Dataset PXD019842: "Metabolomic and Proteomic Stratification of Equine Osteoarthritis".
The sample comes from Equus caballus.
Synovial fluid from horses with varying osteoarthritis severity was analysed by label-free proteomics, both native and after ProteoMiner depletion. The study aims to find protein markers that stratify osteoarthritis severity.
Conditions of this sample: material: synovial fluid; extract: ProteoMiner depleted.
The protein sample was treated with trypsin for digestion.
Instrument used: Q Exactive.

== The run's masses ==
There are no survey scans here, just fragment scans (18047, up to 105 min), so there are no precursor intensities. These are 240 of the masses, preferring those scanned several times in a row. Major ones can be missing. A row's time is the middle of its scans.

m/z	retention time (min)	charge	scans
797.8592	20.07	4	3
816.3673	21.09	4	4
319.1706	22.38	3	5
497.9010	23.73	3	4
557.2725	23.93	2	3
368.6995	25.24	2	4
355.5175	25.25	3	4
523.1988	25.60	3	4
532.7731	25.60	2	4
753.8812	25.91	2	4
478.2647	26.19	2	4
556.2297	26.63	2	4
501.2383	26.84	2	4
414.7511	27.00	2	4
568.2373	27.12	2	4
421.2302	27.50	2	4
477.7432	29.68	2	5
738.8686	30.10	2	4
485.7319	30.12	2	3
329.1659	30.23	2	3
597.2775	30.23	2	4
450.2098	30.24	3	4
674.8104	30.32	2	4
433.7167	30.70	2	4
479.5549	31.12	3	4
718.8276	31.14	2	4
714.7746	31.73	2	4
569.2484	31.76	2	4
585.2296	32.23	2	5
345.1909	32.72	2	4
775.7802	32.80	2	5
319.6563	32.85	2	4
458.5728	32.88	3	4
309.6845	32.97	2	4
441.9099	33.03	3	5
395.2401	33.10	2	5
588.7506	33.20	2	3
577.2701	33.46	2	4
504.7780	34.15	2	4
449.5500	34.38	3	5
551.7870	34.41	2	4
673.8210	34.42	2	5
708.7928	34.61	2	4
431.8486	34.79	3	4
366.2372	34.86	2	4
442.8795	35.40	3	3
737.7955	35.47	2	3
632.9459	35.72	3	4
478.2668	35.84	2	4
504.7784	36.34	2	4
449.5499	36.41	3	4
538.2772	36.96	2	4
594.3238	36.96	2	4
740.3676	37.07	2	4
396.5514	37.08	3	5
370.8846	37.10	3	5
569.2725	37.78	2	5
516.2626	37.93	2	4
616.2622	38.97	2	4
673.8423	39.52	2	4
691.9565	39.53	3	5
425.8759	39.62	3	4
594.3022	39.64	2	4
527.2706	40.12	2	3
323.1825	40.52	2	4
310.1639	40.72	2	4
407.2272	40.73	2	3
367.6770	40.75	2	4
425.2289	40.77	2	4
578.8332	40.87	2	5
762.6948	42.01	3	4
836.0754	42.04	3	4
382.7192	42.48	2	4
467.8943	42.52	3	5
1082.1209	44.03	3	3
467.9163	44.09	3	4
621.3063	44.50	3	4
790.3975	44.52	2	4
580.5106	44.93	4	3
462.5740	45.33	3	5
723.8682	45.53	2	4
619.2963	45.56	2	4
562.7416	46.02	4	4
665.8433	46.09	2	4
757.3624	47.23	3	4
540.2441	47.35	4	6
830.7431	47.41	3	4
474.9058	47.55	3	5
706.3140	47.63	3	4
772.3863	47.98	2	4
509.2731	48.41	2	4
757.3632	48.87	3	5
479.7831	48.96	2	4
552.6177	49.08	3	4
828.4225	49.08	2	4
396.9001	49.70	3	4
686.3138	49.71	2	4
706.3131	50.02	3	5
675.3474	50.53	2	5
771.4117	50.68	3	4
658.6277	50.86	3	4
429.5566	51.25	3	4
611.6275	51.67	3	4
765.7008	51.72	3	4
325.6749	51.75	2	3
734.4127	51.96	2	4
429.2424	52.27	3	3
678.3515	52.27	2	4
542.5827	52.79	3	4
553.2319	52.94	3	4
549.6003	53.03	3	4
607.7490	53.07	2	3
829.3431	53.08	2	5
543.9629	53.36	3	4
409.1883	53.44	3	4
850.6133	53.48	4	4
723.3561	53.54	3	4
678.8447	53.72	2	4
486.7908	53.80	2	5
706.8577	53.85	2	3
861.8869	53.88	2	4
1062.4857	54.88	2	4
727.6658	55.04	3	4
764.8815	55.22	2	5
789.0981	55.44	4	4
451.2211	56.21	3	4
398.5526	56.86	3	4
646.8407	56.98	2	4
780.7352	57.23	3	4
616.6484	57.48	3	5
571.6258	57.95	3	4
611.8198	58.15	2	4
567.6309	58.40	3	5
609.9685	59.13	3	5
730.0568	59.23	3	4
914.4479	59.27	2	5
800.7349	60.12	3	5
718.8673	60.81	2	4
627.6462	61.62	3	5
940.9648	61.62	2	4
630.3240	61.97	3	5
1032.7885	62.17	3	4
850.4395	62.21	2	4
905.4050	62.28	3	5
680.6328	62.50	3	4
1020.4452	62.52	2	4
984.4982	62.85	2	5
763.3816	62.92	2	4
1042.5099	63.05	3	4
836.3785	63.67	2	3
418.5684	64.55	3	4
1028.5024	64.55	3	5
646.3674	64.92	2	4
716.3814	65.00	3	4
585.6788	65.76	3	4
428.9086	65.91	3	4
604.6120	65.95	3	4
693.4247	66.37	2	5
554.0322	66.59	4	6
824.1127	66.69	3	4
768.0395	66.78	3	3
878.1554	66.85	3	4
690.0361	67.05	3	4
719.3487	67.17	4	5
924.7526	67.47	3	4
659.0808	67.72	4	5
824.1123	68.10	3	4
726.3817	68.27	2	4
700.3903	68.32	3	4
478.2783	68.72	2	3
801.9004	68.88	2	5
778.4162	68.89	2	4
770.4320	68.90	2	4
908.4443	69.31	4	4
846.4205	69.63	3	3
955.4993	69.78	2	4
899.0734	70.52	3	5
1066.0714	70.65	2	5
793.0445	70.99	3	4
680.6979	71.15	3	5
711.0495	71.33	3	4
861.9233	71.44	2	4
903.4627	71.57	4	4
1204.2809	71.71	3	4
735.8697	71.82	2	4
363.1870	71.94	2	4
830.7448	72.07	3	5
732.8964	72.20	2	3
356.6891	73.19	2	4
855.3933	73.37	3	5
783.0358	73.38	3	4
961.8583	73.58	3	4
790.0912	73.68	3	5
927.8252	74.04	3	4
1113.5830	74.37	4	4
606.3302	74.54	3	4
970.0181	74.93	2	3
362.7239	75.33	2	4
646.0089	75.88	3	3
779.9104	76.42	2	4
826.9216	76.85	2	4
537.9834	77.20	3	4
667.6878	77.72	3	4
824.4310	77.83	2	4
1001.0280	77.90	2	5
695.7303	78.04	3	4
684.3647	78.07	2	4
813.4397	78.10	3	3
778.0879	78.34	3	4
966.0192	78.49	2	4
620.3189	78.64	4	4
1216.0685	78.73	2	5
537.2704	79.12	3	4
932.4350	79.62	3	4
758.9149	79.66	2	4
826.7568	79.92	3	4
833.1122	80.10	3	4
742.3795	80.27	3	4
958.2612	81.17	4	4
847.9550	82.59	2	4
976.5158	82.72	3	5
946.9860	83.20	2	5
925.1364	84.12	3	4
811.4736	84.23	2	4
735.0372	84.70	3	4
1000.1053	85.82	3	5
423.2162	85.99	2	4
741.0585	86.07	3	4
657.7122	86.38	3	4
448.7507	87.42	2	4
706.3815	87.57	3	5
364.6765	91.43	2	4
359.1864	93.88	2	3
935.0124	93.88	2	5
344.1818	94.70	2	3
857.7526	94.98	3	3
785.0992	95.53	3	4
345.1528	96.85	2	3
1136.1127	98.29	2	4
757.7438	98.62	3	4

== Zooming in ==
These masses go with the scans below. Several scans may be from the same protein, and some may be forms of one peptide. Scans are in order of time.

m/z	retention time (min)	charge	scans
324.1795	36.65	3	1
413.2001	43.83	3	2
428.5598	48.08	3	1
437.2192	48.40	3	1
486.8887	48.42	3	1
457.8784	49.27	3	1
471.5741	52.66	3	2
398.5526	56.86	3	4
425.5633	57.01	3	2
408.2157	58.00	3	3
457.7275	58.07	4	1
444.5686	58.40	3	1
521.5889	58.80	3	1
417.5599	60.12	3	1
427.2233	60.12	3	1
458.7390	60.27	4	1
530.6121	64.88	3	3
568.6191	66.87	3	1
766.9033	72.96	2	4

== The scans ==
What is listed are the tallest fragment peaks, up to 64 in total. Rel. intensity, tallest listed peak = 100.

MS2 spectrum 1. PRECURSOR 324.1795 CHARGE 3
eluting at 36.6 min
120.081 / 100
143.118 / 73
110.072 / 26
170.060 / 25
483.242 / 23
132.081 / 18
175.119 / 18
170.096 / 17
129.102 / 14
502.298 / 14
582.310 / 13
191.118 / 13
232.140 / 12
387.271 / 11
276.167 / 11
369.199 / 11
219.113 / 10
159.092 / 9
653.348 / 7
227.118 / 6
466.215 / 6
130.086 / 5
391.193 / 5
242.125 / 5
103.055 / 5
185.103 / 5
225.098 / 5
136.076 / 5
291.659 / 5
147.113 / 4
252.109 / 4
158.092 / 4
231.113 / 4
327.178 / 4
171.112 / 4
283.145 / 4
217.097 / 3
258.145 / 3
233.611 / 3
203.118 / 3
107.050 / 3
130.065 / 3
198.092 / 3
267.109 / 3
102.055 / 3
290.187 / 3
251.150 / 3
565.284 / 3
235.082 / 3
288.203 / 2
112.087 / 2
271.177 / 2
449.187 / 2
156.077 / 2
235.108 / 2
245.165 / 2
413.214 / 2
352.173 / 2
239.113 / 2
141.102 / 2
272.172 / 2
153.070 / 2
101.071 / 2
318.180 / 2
Proposed sequence: KLM(+15.99)VGHNR
Confidence in the match: probable
Protein: PH domain leucine-rich repeat-containing protein phosphatase 2 (PHLPP2, F6SIU1)
Assignments: imm H at 110.072, imm R-17 at 112.087, y1-17 at 158.092, y1 at 175.119, y4-17(2+) at 233.611, y4(2+) at 242.125, y5-17(2+) at 283.145, y5(2+) at 291.659, prec-18(3+) at 318.180, y4-17 at 466.215, y4 at 483.242, y5-17 at 565.284, y5 at 582.310

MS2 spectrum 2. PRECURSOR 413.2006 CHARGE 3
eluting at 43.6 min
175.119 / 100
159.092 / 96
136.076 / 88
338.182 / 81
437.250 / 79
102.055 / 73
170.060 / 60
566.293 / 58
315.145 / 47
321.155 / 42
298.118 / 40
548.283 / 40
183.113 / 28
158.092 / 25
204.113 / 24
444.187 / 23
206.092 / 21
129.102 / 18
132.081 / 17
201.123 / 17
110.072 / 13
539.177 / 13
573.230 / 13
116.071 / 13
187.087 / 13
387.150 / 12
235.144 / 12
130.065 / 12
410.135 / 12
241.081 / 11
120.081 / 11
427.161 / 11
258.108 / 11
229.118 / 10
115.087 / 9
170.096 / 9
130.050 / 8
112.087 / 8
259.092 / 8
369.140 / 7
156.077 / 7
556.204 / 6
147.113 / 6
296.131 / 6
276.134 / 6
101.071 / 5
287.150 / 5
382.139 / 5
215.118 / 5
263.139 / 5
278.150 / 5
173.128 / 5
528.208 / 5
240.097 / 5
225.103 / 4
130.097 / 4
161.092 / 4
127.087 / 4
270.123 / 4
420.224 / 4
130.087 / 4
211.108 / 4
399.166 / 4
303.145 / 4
Proposed sequence: WQEEVEVYR
Confidence in the match: confident
Protein: Apolipoprotein A-I (APOA1, A0A9L0RR06)
Assignments: imm Q at 101.071, imm E at 102.055, imm R-17 at 112.087, imm Y at 136.076, y1-17 at 158.092, imm W at 159.092, y1 at 175.119, internal EV-28 at 201.123, internal EV-18 at 211.108, internal EV at 229.118, internal VY-28 at 235.144, internal QE-18 at 240.097, internal EE-18 at 241.081, internal QE at 258.108, internal EE at 259.092, internal VY at 263.139, a2 at 287.150, b2-17 at 298.118, b2 at 315.145, y2-17 at 321.155, y2 at 338.182, internal QEE-18 at 369.140, internal QEE at 387.150, y3-17 at 420.224, b3-17 at 427.161, y3 at 437.250, b3 at 444.187, y4-18 at 548.283, b4-17 at 556.204, y4 at 566.293, b4 at 573.230

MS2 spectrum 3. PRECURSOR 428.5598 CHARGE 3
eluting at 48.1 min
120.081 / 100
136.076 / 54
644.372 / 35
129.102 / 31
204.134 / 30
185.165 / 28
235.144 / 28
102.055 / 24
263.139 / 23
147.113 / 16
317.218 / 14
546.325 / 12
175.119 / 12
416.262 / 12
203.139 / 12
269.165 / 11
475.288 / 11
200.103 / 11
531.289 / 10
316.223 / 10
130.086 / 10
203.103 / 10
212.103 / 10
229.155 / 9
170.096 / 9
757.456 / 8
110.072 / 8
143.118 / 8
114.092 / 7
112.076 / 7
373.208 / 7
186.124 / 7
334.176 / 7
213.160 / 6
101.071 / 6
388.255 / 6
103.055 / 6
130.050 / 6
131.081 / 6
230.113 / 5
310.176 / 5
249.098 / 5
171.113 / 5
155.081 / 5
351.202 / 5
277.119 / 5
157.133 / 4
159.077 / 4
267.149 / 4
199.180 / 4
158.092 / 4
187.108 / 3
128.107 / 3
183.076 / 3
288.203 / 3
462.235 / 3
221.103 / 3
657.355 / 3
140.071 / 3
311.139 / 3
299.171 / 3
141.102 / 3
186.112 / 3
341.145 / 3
Proposed sequence: YVAQFEASALGK
Confidence in the match: confident
Protein: Apolipoprotein A-I (APOA1, A0A9L0RR06)
Assignments: imm Q at 101.071, imm E at 102.055, imm F at 120.081, y1-18 at 129.102, y1-17 at 130.086, internal AS-28 at 131.081, imm Y at 136.076, internal VA-28 at 143.118, y1 at 147.113, internal AS at 159.077, internal VA at 171.113, y2-18 at 186.124, y2-17 at 187.108, internal AQ at 200.103, y2 at 204.134, internal ASA-18 at 212.103, internal ASA at 230.113, a2 at 235.144, b2 at 263.139, internal FE at 277.119, internal VAQ at 299.171, y3 at 317.218, b3 at 334.176, y4 at 388.255, b4 at 462.235, y5 at 475.288, y6 at 546.325, y7-18 at 657.355

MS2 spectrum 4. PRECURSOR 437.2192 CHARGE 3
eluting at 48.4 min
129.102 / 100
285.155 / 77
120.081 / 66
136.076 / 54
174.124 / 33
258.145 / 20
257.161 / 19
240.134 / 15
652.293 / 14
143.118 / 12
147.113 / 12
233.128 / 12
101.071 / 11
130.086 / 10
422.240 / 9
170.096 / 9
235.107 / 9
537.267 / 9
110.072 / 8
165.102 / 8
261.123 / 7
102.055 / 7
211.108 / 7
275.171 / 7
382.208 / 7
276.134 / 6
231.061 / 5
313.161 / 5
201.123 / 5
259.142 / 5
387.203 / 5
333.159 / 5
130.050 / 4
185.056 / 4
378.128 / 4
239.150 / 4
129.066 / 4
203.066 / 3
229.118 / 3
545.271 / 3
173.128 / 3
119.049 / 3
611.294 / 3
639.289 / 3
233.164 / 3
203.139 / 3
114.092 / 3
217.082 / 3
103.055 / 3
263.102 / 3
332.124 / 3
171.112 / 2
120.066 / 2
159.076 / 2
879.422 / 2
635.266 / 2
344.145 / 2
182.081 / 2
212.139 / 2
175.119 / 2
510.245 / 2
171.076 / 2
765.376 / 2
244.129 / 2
Proposed sequence: (+57.02)-VQPYLDDFQK
Confidence in the match: likely
Protein: Apolipoprotein A-I (APOA1, A0A9L0RR06), if the peptide is right
Assignments: imm Q at 101.071, imm F at 120.081, a1 at 129.102, y1-17 at 130.086, imm Y at 136.076, y1 at 147.113, internal LD-28 at 201.123, internal DD-28 at 203.066, internal LD at 229.118, internal DD at 231.061, internal PY-28 at 233.128, internal DF-28 at 235.107, a2 at 257.161, y2-17 at 258.145, internal PY at 261.123, internal DF at 263.102, y2 at 275.171, internal FQ at 276.134, b2 at 285.155, internal LDD at 344.145, internal DDF at 378.128, b3 at 382.208, y3 at 422.240, y4 at 537.267, b4 at 545.271, y5-17 at 635.266, y5 at 652.293, y6 at 765.376

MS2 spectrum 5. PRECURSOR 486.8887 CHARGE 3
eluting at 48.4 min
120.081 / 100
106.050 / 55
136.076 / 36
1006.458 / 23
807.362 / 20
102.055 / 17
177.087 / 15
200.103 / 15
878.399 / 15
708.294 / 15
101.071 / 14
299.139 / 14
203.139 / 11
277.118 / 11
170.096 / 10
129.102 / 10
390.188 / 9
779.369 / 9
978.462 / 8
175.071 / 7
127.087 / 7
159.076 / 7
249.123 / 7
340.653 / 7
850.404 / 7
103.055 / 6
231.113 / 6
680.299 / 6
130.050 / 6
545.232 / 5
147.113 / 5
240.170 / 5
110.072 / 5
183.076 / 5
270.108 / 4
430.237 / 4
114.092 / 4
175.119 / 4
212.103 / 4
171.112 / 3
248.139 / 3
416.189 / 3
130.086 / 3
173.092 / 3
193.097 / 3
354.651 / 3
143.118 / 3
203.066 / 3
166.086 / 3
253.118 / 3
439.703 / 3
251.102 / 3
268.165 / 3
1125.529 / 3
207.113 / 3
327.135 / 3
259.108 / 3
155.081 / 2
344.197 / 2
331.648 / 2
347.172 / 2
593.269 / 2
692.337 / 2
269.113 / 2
Proposed sequence: DSGREYVAQFEAS
Confidence in the match: confident
Protein: Apolipoprotein A-I (APOA1, A0A9L0RR06)
Assignments: imm Q at 101.071, imm E at 102.055, y1 at 106.050, imm F at 120.081, imm Y at 136.076, internal VA-28 at 143.118, y2-18 at 159.076, internal VA at 171.112, a2 at 175.071, y2 at 177.087, internal AQ at 200.103, b2 at 203.066, internal FE-28 at 249.123, internal FE-18 at 259.108, internal FE at 277.118, internal AQF at 347.172, b6(2+) at 354.651, b4 at 416.189, b8(2+) at 439.703, b5 at 545.232, a6 at 680.299, b6 at 708.294, a7 at 779.369, b7 at 807.362, a8 at 850.404, b8 at 878.399, a9 at 978.462, b9 at 1006.458

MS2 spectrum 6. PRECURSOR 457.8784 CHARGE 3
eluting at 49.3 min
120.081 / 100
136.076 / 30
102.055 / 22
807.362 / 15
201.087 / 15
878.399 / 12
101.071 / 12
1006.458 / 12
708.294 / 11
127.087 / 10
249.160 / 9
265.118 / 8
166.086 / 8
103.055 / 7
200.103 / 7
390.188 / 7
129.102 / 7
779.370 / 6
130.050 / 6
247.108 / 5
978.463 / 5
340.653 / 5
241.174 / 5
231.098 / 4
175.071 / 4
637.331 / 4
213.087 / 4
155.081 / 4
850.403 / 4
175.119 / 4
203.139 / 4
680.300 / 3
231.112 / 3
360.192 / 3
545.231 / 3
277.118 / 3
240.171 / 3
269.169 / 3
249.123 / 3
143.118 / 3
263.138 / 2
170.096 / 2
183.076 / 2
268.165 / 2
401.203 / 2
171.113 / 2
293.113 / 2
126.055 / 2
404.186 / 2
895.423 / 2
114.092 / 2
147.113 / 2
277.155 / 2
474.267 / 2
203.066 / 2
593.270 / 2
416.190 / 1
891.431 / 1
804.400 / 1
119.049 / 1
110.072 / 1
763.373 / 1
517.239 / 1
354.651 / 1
Relative to scan 5, the neutral mass is about 87.03 Da lighter. The peaks in common include that scan's b2, b4, b5, b6, b6(2+), b7, b8 and b9.
Proposed sequence: DSGREYVAQFEA
Confidence in the match: confident
Protein: Apolipoprotein A-I (APOA1, A0A9L0RR06)
Assignments: imm Q at 101.071, imm E at 102.055, imm F at 120.081, imm Y at 136.076, internal VA-28 at 143.118, internal VA at 171.113, a2 at 175.071, internal AQ at 200.103, y2-18 at 201.087, b2 at 203.066, internal FE-28 at 249.123, internal YV at 263.138, internal EY-28 at 265.118, internal FE at 277.118, internal EY at 293.113, b6(2+) at 354.651, b7(2+) at 404.186, b4 at 416.190, a5 at 517.239, b5 at 545.231, a6 at 680.300, b6 at 708.294, a7 at 779.370, b7 at 807.362, a8 at 850.403, b8 at 878.399, a9 at 978.463, b9 at 1006.458

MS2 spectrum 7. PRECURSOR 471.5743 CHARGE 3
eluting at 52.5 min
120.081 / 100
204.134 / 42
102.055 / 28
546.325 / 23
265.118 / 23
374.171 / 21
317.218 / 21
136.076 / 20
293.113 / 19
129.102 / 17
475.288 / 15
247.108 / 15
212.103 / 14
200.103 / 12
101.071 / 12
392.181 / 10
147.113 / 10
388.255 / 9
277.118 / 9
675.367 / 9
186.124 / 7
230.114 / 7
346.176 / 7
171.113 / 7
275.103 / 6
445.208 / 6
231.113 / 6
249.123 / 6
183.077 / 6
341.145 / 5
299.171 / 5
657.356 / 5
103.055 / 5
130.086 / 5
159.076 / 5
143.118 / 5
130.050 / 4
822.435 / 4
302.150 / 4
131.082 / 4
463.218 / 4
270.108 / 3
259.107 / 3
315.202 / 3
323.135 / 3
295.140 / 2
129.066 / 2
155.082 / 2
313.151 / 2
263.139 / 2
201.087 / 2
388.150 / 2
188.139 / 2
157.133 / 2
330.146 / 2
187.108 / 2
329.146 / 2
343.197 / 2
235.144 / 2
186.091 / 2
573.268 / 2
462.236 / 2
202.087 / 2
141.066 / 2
Relative to scan 3, this peptide measures about 129.04 Da heavier. The peaks in common include scan 3's y1, y2, y3, y4, y5 and y6. Shifted by that mass: scan 3's b2 to 392.181 (b3 here), b3 to 463.218 (b4 here).
Proposed sequence: EYVAQFEASALGK
Confidence in the match: confident
Protein: Apolipoprotein A-I (APOA1, A0A9L0RR06)
Assignments: imm Q at 101.071, a1 at 102.055, imm F at 120.081, y1-18 at 129.102, y1-17 at 130.086, internal AS-28 at 131.082, imm Y at 136.076, internal AS-18 at 141.066, internal VA-28 at 143.118, y1 at 147.113, internal AS at 159.076, internal VA at 171.113, internal EA-18 at 183.077, y2-18 at 186.124, y2-17 at 187.108, internal AQ at 200.103, internal EA at 201.087, y2 at 204.134, internal ASA-18 at 212.103, internal ASA at 230.114, internal YV-28 at 235.144, internal FE-28 at 249.123, internal FE-18 at 259.107, internal YV at 263.139, a2 at 265.118, b2-18 at 275.103, internal FE at 277.118, b2 at 293.113, internal VAQ at 299.171, y3 at 317.218, internal ASAL at 343.197, b3-18 at 374.171, y4 at 388.255, b3 at 392.181, b4-18 at 445.208, internal YVAQ at 462.236, b4 at 463.218, y5 at 475.288, y6 at 546.325, b5-18 at 573.268, y7-18 at 657.356, y7 at 675.367, y8 at 822.435

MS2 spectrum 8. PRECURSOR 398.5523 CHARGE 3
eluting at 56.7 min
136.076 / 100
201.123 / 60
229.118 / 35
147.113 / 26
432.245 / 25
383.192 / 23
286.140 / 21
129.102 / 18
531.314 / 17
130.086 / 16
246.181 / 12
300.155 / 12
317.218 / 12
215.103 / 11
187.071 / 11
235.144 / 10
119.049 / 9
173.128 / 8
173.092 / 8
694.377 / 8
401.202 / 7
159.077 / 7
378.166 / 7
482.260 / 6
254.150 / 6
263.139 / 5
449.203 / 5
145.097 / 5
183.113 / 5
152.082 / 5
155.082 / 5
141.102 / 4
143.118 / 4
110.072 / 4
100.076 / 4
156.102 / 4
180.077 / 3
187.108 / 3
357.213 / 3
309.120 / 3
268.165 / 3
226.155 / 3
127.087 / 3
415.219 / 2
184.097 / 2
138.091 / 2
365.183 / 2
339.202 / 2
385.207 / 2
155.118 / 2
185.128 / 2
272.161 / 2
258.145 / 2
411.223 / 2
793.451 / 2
Proposed sequence: DLATVYVDAVK
Confidence in the match: confident
Protein: Apolipoprotein A-I (APOA1, A0A9L0RR06)
Assignments: y1-18 at 129.102, y1-17 at 130.086, imm Y at 136.076, internal AT-28 at 145.097, y1 at 147.113, internal AT-18 at 155.082, internal DA-28 at 159.077, internal AT at 173.092, internal LA at 185.128, internal DA at 187.071, internal VD-28 at 187.108, a2 at 201.123, internal VD at 215.103, b2 at 229.118, internal VY-28 at 235.144, y2 at 246.181, internal VY at 263.139, a3 at 272.161, internal VDA at 286.140, b3 at 300.155, y3 at 317.218, internal YVD at 378.166, b4-18 at 383.192, internal VDAV at 385.207, b4 at 401.202, y4-17 at 415.219, y4 at 432.245, internal YVDA at 449.203, b5-18 at 482.260, y5 at 531.314, y6 at 694.377, y7 at 793.451

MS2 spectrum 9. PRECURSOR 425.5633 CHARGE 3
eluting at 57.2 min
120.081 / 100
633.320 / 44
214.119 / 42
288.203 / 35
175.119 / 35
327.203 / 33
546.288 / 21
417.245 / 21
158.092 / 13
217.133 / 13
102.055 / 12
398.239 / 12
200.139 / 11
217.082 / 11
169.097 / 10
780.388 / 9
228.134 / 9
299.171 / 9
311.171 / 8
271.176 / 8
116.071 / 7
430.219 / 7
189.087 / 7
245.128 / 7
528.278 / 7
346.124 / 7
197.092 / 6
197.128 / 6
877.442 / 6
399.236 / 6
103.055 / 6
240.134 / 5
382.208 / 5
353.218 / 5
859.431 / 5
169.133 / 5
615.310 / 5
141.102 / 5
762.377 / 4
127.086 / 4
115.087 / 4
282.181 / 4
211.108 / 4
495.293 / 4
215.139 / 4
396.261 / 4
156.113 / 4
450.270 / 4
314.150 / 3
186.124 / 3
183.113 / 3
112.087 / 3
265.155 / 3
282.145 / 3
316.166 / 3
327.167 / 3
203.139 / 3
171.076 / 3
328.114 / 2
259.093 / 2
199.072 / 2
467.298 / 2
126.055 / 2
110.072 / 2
Proposed sequence: VNLAPFSEELR
Confidence in the match: confident
Protein: Apolipoprotein A-I (APOA1, A0A9L0RR06)
Assignments: imm E at 102.055, imm R-17 at 112.087, imm F at 120.081, internal AP-28 at 141.102, y1-17 at 158.092, internal AP at 169.097, y1 at 175.119, a2 at 186.124, internal SE-28 at 189.087, b2-17 at 197.092, internal SE-18 at 199.072, internal NL-28 at 200.139, b2 at 214.119, internal SE at 217.082, internal PF-28 at 217.133, internal NL at 228.134, internal PF at 245.128, internal EE at 259.093, y2-17 at 271.176, internal LAP at 282.181, y2 at 288.203, internal NLA at 299.171, internal APF at 316.166, b3 at 327.203, internal SEE-18 at 328.114, internal SEE at 346.124, b4 at 398.239, y3-18 at 399.236, y3 at 417.245, y7-18(2+) at 430.219, a5 at 467.298, b5 at 495.293, y4-18 at 528.278, y4 at 546.288, y5-18 at 615.310, y5 at 633.320, y6-18 at 762.377, y6 at 780.388, y7-18 at 859.431, y7 at 877.442

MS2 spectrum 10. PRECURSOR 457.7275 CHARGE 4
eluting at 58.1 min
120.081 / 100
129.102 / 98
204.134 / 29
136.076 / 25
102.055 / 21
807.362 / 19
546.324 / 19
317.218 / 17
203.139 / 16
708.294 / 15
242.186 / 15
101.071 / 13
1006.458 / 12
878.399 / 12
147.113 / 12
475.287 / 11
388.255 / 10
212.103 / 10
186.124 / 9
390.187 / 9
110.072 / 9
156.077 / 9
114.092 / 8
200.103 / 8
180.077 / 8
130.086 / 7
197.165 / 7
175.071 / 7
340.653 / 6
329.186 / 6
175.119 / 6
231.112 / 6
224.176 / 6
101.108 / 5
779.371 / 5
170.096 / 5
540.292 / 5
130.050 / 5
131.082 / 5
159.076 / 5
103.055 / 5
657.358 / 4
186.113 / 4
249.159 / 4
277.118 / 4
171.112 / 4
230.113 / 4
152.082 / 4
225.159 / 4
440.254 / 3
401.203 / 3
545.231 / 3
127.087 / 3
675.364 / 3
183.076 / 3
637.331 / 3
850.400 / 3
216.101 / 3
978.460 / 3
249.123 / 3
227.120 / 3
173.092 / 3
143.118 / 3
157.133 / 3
Against scan 5, this peptide measures about 369.24 Da heavier. Recurring here: that scan's b5, b6, b7, b8 and b9. Moved by the same mass: that scan's y1 to 475.287 (y5 here), y2 to 546.324 (y6 here).
Proposed sequence: DSGREYVAQFEASALGK
Confidence in the match: confident
Protein: Apolipoprotein A-I (APOA1, A0A9L0RR06)
Assignments: imm Q at 101.071, imm K at 101.108, imm E at 102.055, imm F at 120.081, y1-18 at 129.102, y1-17 at 130.086, internal AS-28 at 131.082, imm Y at 136.076, internal VA-28 at 143.118, y1 at 147.113, internal AS at 159.076, internal VA at 171.112, a2 at 175.071, y2-18 at 186.124, internal AQ at 200.103, y2 at 204.134, internal ASA-18 at 212.103, internal ASA at 230.113, internal FE-28 at 249.123, internal FE at 277.118, y3 at 317.218, y4 at 388.255, y5 at 475.287, b5 at 545.231, y6 at 546.324, y7-18 at 657.358, y7 at 675.364, b6 at 708.294, a7 at 779.371, b7 at 807.362, a8 at 850.400, b8 at 878.399, a9 at 978.460, b9 at 1006.458

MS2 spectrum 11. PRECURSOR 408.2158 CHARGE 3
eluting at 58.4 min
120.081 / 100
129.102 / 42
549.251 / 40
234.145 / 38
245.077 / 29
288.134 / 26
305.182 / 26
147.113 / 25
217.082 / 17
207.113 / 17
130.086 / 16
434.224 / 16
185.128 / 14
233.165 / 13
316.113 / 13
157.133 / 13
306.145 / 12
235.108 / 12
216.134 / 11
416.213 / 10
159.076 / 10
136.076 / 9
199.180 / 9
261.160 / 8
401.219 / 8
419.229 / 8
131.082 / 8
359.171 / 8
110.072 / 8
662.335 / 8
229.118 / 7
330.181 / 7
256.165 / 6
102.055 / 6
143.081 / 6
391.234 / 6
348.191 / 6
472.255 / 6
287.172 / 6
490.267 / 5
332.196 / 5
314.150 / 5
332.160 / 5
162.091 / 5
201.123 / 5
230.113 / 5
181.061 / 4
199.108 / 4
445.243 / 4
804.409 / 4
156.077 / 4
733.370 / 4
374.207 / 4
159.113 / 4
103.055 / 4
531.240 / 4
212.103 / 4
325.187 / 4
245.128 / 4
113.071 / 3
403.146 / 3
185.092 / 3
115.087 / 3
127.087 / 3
Proposed sequence: ASFLAAIDEASK
Confidence in the match: confident
Protein: Apolipoprotein A-I (APOA1, A0A9L0RR06)
Assignments: imm E at 102.055, internal AA-28 at 115.087, imm F at 120.081, y1-18 at 129.102, y1-17 at 130.086, a2 at 131.082, internal AA at 143.081, y1 at 147.113, internal LA-28 at 157.133, b2 at 159.076, internal LA at 185.128, internal ID-28 at 201.123, internal SF-28 at 207.113, y2-18 at 216.134, internal DE-28 at 217.082, internal ID at 229.118, internal FL-28 at 233.165, y2 at 234.145, internal SF at 235.108, internal DE at 245.077, internal LAA at 256.165, internal FL at 261.160, y3-18 at 287.172, b3-18 at 288.134, y3 at 305.182, b3 at 306.145, internal DEA at 316.113, internal SFL-18 at 330.181, internal FLA at 332.196, internal SFL at 348.191, a4 at 391.234, b4-18 at 401.219, internal DEAS at 403.146, y4-18 at 416.213, b4 at 419.229, y4 at 434.224, b5-18 at 472.255, b5 at 490.267, y5-18 at 531.240, y5 at 549.251, y6 at 662.335, y7 at 733.370, y8 at 804.409

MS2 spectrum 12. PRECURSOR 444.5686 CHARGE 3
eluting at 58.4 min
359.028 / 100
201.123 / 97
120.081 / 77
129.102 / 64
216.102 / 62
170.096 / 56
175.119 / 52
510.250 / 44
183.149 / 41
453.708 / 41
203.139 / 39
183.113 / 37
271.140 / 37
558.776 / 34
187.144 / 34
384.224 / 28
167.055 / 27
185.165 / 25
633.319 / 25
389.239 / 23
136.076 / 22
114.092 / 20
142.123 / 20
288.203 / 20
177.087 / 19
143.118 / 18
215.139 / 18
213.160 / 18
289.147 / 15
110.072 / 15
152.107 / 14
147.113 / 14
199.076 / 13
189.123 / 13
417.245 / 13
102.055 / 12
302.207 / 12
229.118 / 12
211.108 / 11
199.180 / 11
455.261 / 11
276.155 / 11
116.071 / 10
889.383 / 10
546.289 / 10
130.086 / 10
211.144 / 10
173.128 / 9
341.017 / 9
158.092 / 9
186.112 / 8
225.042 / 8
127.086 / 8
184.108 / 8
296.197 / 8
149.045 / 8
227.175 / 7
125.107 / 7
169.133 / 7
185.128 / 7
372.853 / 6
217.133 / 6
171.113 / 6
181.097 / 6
Against scan 9, the neutral mass is about 57.02 Da heavier. Recurring here: scan 9's y1, y2, y3, y4 and y5. Moved by the same mass: scan 9's b2 to 271.140, b3 to 384.224, b4 to 455.261.
Proposed sequence: (+57.02)-VNLAPFSEELR
Confidence in the match: likely
Protein: Apolipoprotein A-I (APOA1, A0A9L0RR06), if the peptide is right
Assignments: imm E at 102.055, imm F at 120.081, a1 at 129.102, y1-17 at 158.092, y1 at 175.119, b2 at 271.140, y2 at 288.203, b3 at 384.224, y3 at 417.245, b4 at 455.261, y4 at 546.289, y5 at 633.319

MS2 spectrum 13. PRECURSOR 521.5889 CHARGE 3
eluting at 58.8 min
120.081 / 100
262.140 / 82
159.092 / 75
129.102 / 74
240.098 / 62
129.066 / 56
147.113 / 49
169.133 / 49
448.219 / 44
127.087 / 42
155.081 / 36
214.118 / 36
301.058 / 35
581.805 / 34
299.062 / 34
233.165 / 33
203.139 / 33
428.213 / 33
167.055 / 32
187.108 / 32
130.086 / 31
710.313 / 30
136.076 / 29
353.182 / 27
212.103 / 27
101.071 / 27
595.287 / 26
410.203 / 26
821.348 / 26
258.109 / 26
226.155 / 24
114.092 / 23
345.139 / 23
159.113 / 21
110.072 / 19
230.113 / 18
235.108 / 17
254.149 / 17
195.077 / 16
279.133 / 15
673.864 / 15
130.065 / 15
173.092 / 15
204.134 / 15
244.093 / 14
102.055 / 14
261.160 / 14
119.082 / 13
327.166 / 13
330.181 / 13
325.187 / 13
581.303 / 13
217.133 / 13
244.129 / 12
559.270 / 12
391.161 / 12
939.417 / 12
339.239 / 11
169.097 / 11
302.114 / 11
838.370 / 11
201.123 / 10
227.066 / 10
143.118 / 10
Proposed sequence: EQLGPVTQDFWDK
Confidence in the match: confident
Protein: Apolipoprotein A-I (APOA1, A0A9L0RR06)
Assignments: imm Q at 101.071, a1 at 102.055, imm F at 120.081, internal GP-28 at 127.087, y1-18 at 129.102, y1-17 at 130.086, y1 at 147.113, internal GP at 155.081, imm W at 159.092, internal VT at 201.123, a2 at 230.113, b2-18 at 240.098, internal QD at 244.093, y2-18 at 244.129, internal GPV at 254.149, b2 at 258.109, y2 at 262.140, internal WD at 302.114, internal TQD at 345.139, b3-18 at 353.182, internal QDF at 391.161, b4-18 at 410.203, b4 at 428.213, y3 at 448.219, y9-18(2+) at 559.270, y4 at 595.287, y5 at 710.313, y6-17 at 821.348, y6 at 838.370, y7 at 939.417

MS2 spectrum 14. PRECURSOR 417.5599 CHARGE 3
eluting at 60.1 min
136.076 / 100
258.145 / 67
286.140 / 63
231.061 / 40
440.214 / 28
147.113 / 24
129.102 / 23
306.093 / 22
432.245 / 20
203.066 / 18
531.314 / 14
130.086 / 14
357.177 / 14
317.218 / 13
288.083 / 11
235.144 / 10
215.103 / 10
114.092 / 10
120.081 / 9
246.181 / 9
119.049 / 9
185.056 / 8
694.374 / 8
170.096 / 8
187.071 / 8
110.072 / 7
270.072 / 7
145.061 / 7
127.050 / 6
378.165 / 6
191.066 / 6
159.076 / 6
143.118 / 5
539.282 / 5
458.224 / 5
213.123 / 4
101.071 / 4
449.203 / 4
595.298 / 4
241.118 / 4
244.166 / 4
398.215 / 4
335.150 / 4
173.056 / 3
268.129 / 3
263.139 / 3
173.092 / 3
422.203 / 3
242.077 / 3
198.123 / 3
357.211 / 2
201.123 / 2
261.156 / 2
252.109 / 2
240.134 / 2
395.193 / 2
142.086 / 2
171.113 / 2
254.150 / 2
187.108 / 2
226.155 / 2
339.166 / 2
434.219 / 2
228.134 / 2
Relative to scan 8, the neutral mass is about 57.02 Da heavier. Shared peaks include scan 8's y1, y2, y3, y4, y5 and y6. Shifted by that mass: scan 8's b2 to 286.140, b3 to 357.177, b4 to 458.224.
Proposed sequence: (+57.02)-DLATVYVDAVK
Confidence in the match: likely
Alternatives: D(+57.02)LATVYVDAVK - unlikely
Localization is not certain.
Protein: Apolipoprotein A-I (APOA1, A0A9L0RR06)
Assignments for the first candidate: y1-18 at 129.102, y1-17 at 130.086, imm Y at 136.076, internal AV-28 at 143.118, a1 at 145.061, y1 at 147.113, internal DA-28 at 159.076, internal AV at 171.113, b1 at 173.056, internal AT at 173.092, internal DA at 187.071, internal VD-28 at 187.108, internal TV at 201.123, internal VD at 215.103, internal VY-28 at 235.144, y2 at 246.181, a2 at 258.145, internal VY at 263.139, b2-18 at 268.129, b2 at 286.140, y3 at 317.218, b3-18 at 339.166, b3 at 357.177, internal YVD at 378.165, y4 at 432.245, b4-18 at 440.214, internal YVDA at 449.203, b4 at 458.224, y5 at 531.314, b5-18 at 539.282, y6 at 694.374

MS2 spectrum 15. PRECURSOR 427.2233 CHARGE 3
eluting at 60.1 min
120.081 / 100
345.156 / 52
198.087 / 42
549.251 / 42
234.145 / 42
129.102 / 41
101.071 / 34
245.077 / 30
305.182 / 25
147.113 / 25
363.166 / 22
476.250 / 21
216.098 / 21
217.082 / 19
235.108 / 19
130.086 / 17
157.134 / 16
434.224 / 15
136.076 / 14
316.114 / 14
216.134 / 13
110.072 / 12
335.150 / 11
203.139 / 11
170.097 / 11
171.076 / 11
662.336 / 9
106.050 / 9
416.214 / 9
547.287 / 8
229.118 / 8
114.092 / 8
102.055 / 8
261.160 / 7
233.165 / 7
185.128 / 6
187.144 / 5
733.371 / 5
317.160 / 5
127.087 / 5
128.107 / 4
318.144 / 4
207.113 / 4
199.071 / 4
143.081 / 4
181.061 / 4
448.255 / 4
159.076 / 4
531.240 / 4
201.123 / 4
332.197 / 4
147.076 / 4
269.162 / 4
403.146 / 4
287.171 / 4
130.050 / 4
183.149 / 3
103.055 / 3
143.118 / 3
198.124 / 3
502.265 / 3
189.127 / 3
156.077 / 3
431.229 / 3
Relative to scan 11, this peptide measures about 57.02 Da heavier. Shared peaks include that scan's y1, y2, y3, y4, y5, y6 and y7. Moved by the same mass: that scan's b2 to 216.098, b3 to 363.166, b4 to 476.250, b5 to 547.287.
Proposed sequence: (+57.02)-ASFLAAIDEASK
Confidence in the match: likely
Protein: Apolipoprotein A-I (APOA1, A0A9L0RR06), if the peptide is right
Assignments: a1 at 101.071, imm E at 102.055, imm F at 120.081, y1-18 at 129.102, y1-17 at 130.086, internal AA at 143.081, y1 at 147.113, internal LA-28 at 157.134, internal AS at 159.076, internal LA at 185.128, b2-18 at 198.087, internal ID-28 at 201.123, internal SF-28 at 207.113, b2 at 216.098, y2-18 at 216.134, internal DE-28 at 217.082, internal ID at 229.118, internal FL-28 at 233.165, y2 at 234.145, internal SF at 235.108, internal DE at 245.077, internal FL at 261.160, y3-18 at 287.171, y3 at 305.182, internal DEA at 316.114, internal FLA at 332.197, b3-18 at 345.156, b3 at 363.166, internal DEAS at 403.146, y4-18 at 416.214, y4 at 434.224, a4 at 448.255, b4 at 476.250, y5-18 at 531.240, b5 at 547.287, y5 at 549.251, y6 at 662.336, y7 at 733.371

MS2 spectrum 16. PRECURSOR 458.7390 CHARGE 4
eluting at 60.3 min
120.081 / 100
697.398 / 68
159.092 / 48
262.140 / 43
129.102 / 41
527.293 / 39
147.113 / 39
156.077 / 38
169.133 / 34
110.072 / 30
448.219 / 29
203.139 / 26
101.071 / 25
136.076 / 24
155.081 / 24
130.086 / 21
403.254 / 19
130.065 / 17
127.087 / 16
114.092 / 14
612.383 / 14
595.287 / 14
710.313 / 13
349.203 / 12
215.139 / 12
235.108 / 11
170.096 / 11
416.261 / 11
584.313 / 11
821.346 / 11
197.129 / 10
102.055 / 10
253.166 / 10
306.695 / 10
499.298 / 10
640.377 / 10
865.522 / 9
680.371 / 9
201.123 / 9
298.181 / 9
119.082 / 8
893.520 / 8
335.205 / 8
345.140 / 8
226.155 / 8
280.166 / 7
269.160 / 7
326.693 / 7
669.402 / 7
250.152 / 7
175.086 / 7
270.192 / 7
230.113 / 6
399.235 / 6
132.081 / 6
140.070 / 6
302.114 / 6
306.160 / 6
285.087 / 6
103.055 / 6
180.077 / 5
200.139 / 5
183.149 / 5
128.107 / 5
Against scan 13, this peptide measures about 269.18 Da heavier. The peaks in common include scan 13's y1, y2, y3, y4 and y5. Moved by the same mass: scan 13's b2 to 527.293 (b4 here), b4 to 697.398 (b6 here).
Proposed sequence: LREQLGPVTQDFWDK
Confidence in the match: confident
Protein: Apolipoprotein A-I (APOA1, A0A9L0RR06)
Assignments: imm Q at 101.071, imm E at 102.055, imm F at 120.081, b2-17(2+) at 127.087, y1-18 at 129.102, y1-17 at 130.086, y1 at 147.113, internal GP at 155.081, imm W at 159.092, internal PV-28 at 169.133, internal PV at 197.129, internal VT at 201.123, internal TQ at 230.113, b2-17 at 253.166, y2 at 262.140, b2 at 270.192, internal WD at 302.114, internal TQD at 345.140, b6(2+) at 349.203, b3 at 399.235, y3 at 448.219, a4 at 499.298, b4 at 527.293, y4 at 595.287, a5 at 612.383, b5 at 640.377, a6 at 669.402, b6-17 at 680.371, b6 at 697.398, y5 at 710.313, y6-17 at 821.346, a8 at 865.522, b8 at 893.520

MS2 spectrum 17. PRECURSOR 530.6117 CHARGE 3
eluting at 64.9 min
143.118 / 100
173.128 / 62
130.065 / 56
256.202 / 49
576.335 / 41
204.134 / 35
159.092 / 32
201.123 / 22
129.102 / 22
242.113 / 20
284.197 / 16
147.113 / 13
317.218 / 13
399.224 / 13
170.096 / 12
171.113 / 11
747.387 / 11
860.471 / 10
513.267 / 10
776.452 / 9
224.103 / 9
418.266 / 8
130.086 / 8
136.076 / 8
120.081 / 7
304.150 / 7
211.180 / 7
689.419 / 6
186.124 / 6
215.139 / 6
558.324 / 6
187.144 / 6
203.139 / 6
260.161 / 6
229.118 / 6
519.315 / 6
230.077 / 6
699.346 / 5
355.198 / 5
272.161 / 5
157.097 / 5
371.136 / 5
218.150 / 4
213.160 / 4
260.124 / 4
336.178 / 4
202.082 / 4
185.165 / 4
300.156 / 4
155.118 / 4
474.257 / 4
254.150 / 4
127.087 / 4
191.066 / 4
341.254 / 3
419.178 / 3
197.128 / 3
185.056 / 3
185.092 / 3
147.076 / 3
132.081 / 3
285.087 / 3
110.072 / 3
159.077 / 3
Proposed sequence: (+57.02)-LLDNWDSLGTTLGK
Confidence in the match: probable
Protein: Apolipoprotein A-I (APOA1, A0A9L0RR06)
Assignments: y1-18 at 129.102, y1-17 at 130.086, a1 at 143.118, y1 at 147.113, internal GT at 159.077, imm W at 159.092, b1 at 171.113, y2-18 at 186.124, internal TL-28 at 187.144, internal TL-18 at 197.128, y4-17(2+) at 201.123, internal DN-28 at 202.082, y2 at 204.134, internal TL at 215.139, internal LD at 229.118, internal DN at 230.077, internal GTT-18 at 242.113, internal LGT-18 at 254.150, a2 at 256.202, internal GTT at 260.124, y5(2+) at 260.161, internal LGT at 272.161, b2 at 284.197, y3 at 317.218, b3 at 399.224, y4 at 418.266, b4 at 513.267, y5 at 519.315, y6-18 at 558.324, y6 at 576.335, y7 at 689.419, b5 at 699.346, y8 at 776.452

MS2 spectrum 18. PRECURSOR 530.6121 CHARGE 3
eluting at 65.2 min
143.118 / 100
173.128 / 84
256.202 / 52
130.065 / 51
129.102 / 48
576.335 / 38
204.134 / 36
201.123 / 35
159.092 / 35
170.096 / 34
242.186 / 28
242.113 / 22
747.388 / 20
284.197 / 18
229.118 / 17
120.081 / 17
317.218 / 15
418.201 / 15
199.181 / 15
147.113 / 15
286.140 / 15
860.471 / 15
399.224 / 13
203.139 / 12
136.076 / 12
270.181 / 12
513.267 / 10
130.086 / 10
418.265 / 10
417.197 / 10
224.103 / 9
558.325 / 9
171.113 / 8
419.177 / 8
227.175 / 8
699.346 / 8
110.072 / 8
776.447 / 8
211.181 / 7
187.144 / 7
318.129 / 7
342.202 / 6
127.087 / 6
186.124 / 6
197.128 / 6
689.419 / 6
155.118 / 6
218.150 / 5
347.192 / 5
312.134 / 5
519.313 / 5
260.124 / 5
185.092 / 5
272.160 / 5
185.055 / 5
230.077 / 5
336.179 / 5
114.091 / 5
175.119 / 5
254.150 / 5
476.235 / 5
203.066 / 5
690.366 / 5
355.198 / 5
Same precursor as scan 17 and at about the same time. The peaks in common include that scan's y1, y2, y3, y4, y5, y6, y7 and y8.
Proposed sequence: (+57.02)-LLDNWDSLGTTLGK
Confidence in the match: likely
Protein: Apolipoprotein A-I (APOA1, A0A9L0RR06), if the peptide is right
Assignments: y1-18 at 129.102, y1-17 at 130.086, a1 at 143.118, y1 at 147.113, imm W at 159.092, b1 at 171.113, internal DS-18 at 185.055, y2-18 at 186.124, y4-17(2+) at 201.123, internal DS at 203.066, y2 at 204.134, internal LD at 229.118, internal DN at 230.077, internal GTT-18 at 242.113, internal LGT-18 at 254.150, a2 at 256.202, internal GTT at 260.124, internal LGT at 272.160, b2 at 284.197, y3 at 317.218, b3 at 399.224, y4 at 418.265, b4 at 513.267, y5 at 519.313, y6-18 at 558.325, y6 at 576.335, y7 at 689.419, b5 at 699.346, y8 at 776.447

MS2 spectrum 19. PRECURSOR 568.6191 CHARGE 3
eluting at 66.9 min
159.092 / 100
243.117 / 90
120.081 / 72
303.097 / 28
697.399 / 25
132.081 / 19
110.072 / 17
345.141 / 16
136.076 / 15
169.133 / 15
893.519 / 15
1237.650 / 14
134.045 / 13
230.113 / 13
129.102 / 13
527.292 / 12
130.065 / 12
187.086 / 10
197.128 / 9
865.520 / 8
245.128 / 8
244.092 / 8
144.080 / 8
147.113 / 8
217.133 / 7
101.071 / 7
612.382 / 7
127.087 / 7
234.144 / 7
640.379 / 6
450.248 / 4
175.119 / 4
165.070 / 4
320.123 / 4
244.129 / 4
Relative to scan 16, this peptide measures about 128.09 Da lighter. Shared peaks include scan 16's b4, b5, b6 and b8. Moved by the same mass: that scan's y2 to 134.045 (y1 here), y3 to 320.123 (y2 here).
Proposed sequence: LREQLGPVTQDFWD
Confidence in the match: confident
Protein: Apolipoprotein A-I (APOA1, A0A9L0RR06)
Assignments: imm Q at 101.071, imm F at 120.081, b2-17(2+) at 127.087, y1 at 134.045, imm W at 159.092, internal PV-28 at 169.133, internal PV at 197.128, internal TQ at 230.113, internal QD at 244.092, y2 at 320.123, internal TQD at 345.141, b4 at 527.292, a5 at 612.382, b5 at 640.379, b6 at 697.399, a8 at 865.520, b8 at 893.519, b11 at 1237.650

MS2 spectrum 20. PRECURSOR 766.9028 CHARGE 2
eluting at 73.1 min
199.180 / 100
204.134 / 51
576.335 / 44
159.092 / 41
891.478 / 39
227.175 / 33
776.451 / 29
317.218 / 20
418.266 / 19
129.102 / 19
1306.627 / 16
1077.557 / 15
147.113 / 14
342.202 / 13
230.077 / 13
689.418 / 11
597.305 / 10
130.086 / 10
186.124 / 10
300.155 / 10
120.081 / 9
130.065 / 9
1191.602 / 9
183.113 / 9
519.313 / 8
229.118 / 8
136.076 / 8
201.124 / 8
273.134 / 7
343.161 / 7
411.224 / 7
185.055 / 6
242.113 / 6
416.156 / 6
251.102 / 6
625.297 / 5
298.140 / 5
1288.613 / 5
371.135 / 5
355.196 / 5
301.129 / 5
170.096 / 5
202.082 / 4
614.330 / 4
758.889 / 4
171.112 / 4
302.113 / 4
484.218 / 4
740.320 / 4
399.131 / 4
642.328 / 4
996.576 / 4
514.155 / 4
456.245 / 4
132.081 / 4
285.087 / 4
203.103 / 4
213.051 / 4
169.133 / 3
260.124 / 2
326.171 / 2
Compared with scan 17, the neutral mass is about 57.02 Da lighter. Shared peaks include that scan's y1, y2, y3, y4, y5, y6, y7 and y8. Shifted by that mass: scan 17's b2 to 227.175, b3 to 342.202, b4 to 456.245, b5 to 642.328.
Proposed sequence: LLDNWDSLGTTLGK
Confidence in the match: confident
Protein: Apolipoprotein A-I (APOA1, A0A9L0RR06)
Assignments: y1-18 at 129.102, y1-17 at 130.086, y1 at 147.113, imm W at 159.092, internal LG at 171.112, internal SL-18 at 183.113, y2-18 at 186.124, a2 at 199.180, internal SL at 201.124, internal DN-28 at 202.082, internal TT at 203.103, y2 at 204.134, b2 at 227.175, internal LD at 229.118, internal DN at 230.077, internal GTT-18 at 242.113, internal GTT at 260.124, internal NW-28 at 273.134, internal NW at 301.129, internal WD at 302.113, y3 at 317.218, b3 at 342.202, internal LDN at 343.161, internal DNW at 416.156, y4 at 418.266, b4 at 456.245, y5 at 519.313, y6 at 576.335, a5 at 614.330, b5-17 at 625.297, b5 at 642.328, y7 at 689.418, b6-17 at 740.320, y8 at 776.451, y9 at 891.478, y10 at 1077.557, y11 at 1191.602, y12-18 at 1288.613, y12 at 1306.627

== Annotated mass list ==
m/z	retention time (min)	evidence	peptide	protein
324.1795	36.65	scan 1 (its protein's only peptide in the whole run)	KLM(+15.99)VGHNR	PHLPP2 (rests on one peptide)
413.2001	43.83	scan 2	WQEEVEVYR	APOA1
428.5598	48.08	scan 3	YVAQFEASALGK	APOA1
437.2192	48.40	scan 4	(+57.02)-VQPYLDDFQK (uncertain)	APOA1, if the peptide is right
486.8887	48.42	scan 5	DSGREYVAQFEAS	APOA1
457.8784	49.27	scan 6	DSGREYVAQFEA	APOA1
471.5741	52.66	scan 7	EYVAQFEASALGK	APOA1
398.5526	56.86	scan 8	DLATVYVDAVK	APOA1
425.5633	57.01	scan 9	VNLAPFSEELR	APOA1
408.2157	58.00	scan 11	ASFLAAIDEASK	APOA1
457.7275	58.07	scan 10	DSGREYVAQFEASALGK	APOA1
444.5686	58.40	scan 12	(+57.02)-VNLAPFSEELR (uncertain)	APOA1, if the peptide is right
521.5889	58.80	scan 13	EQLGPVTQDFWDK	APOA1
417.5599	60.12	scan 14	(+57.02)-DLATVYVDAVK (site uncertain)	APOA1
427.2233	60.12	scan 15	(+57.02)-ASFLAAIDEASK (uncertain)	APOA1, if the peptide is right
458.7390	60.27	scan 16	LREQLGPVTQDFWDK	APOA1
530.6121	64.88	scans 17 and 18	(+57.02)-LLDNWDSLGTTLGK	APOA1
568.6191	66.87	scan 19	LREQLGPVTQDFWD	APOA1
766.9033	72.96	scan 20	LLDNWDSLGTTLGK	APOA1

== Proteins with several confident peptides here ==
- Scans 2, 3, 5, 6, 7, 8, 9, 10, 11, 13, 14, 16, 17, 19 and 20: 13 peptides of Apolipoprotein A-I (APOA1, A0A9L0RR06). These scans cover residues 36-63, 69-97, 131-139, 169-179 and 235-246 of its 251 residues. Scans 4, 12, 15 and 18 may belong here too.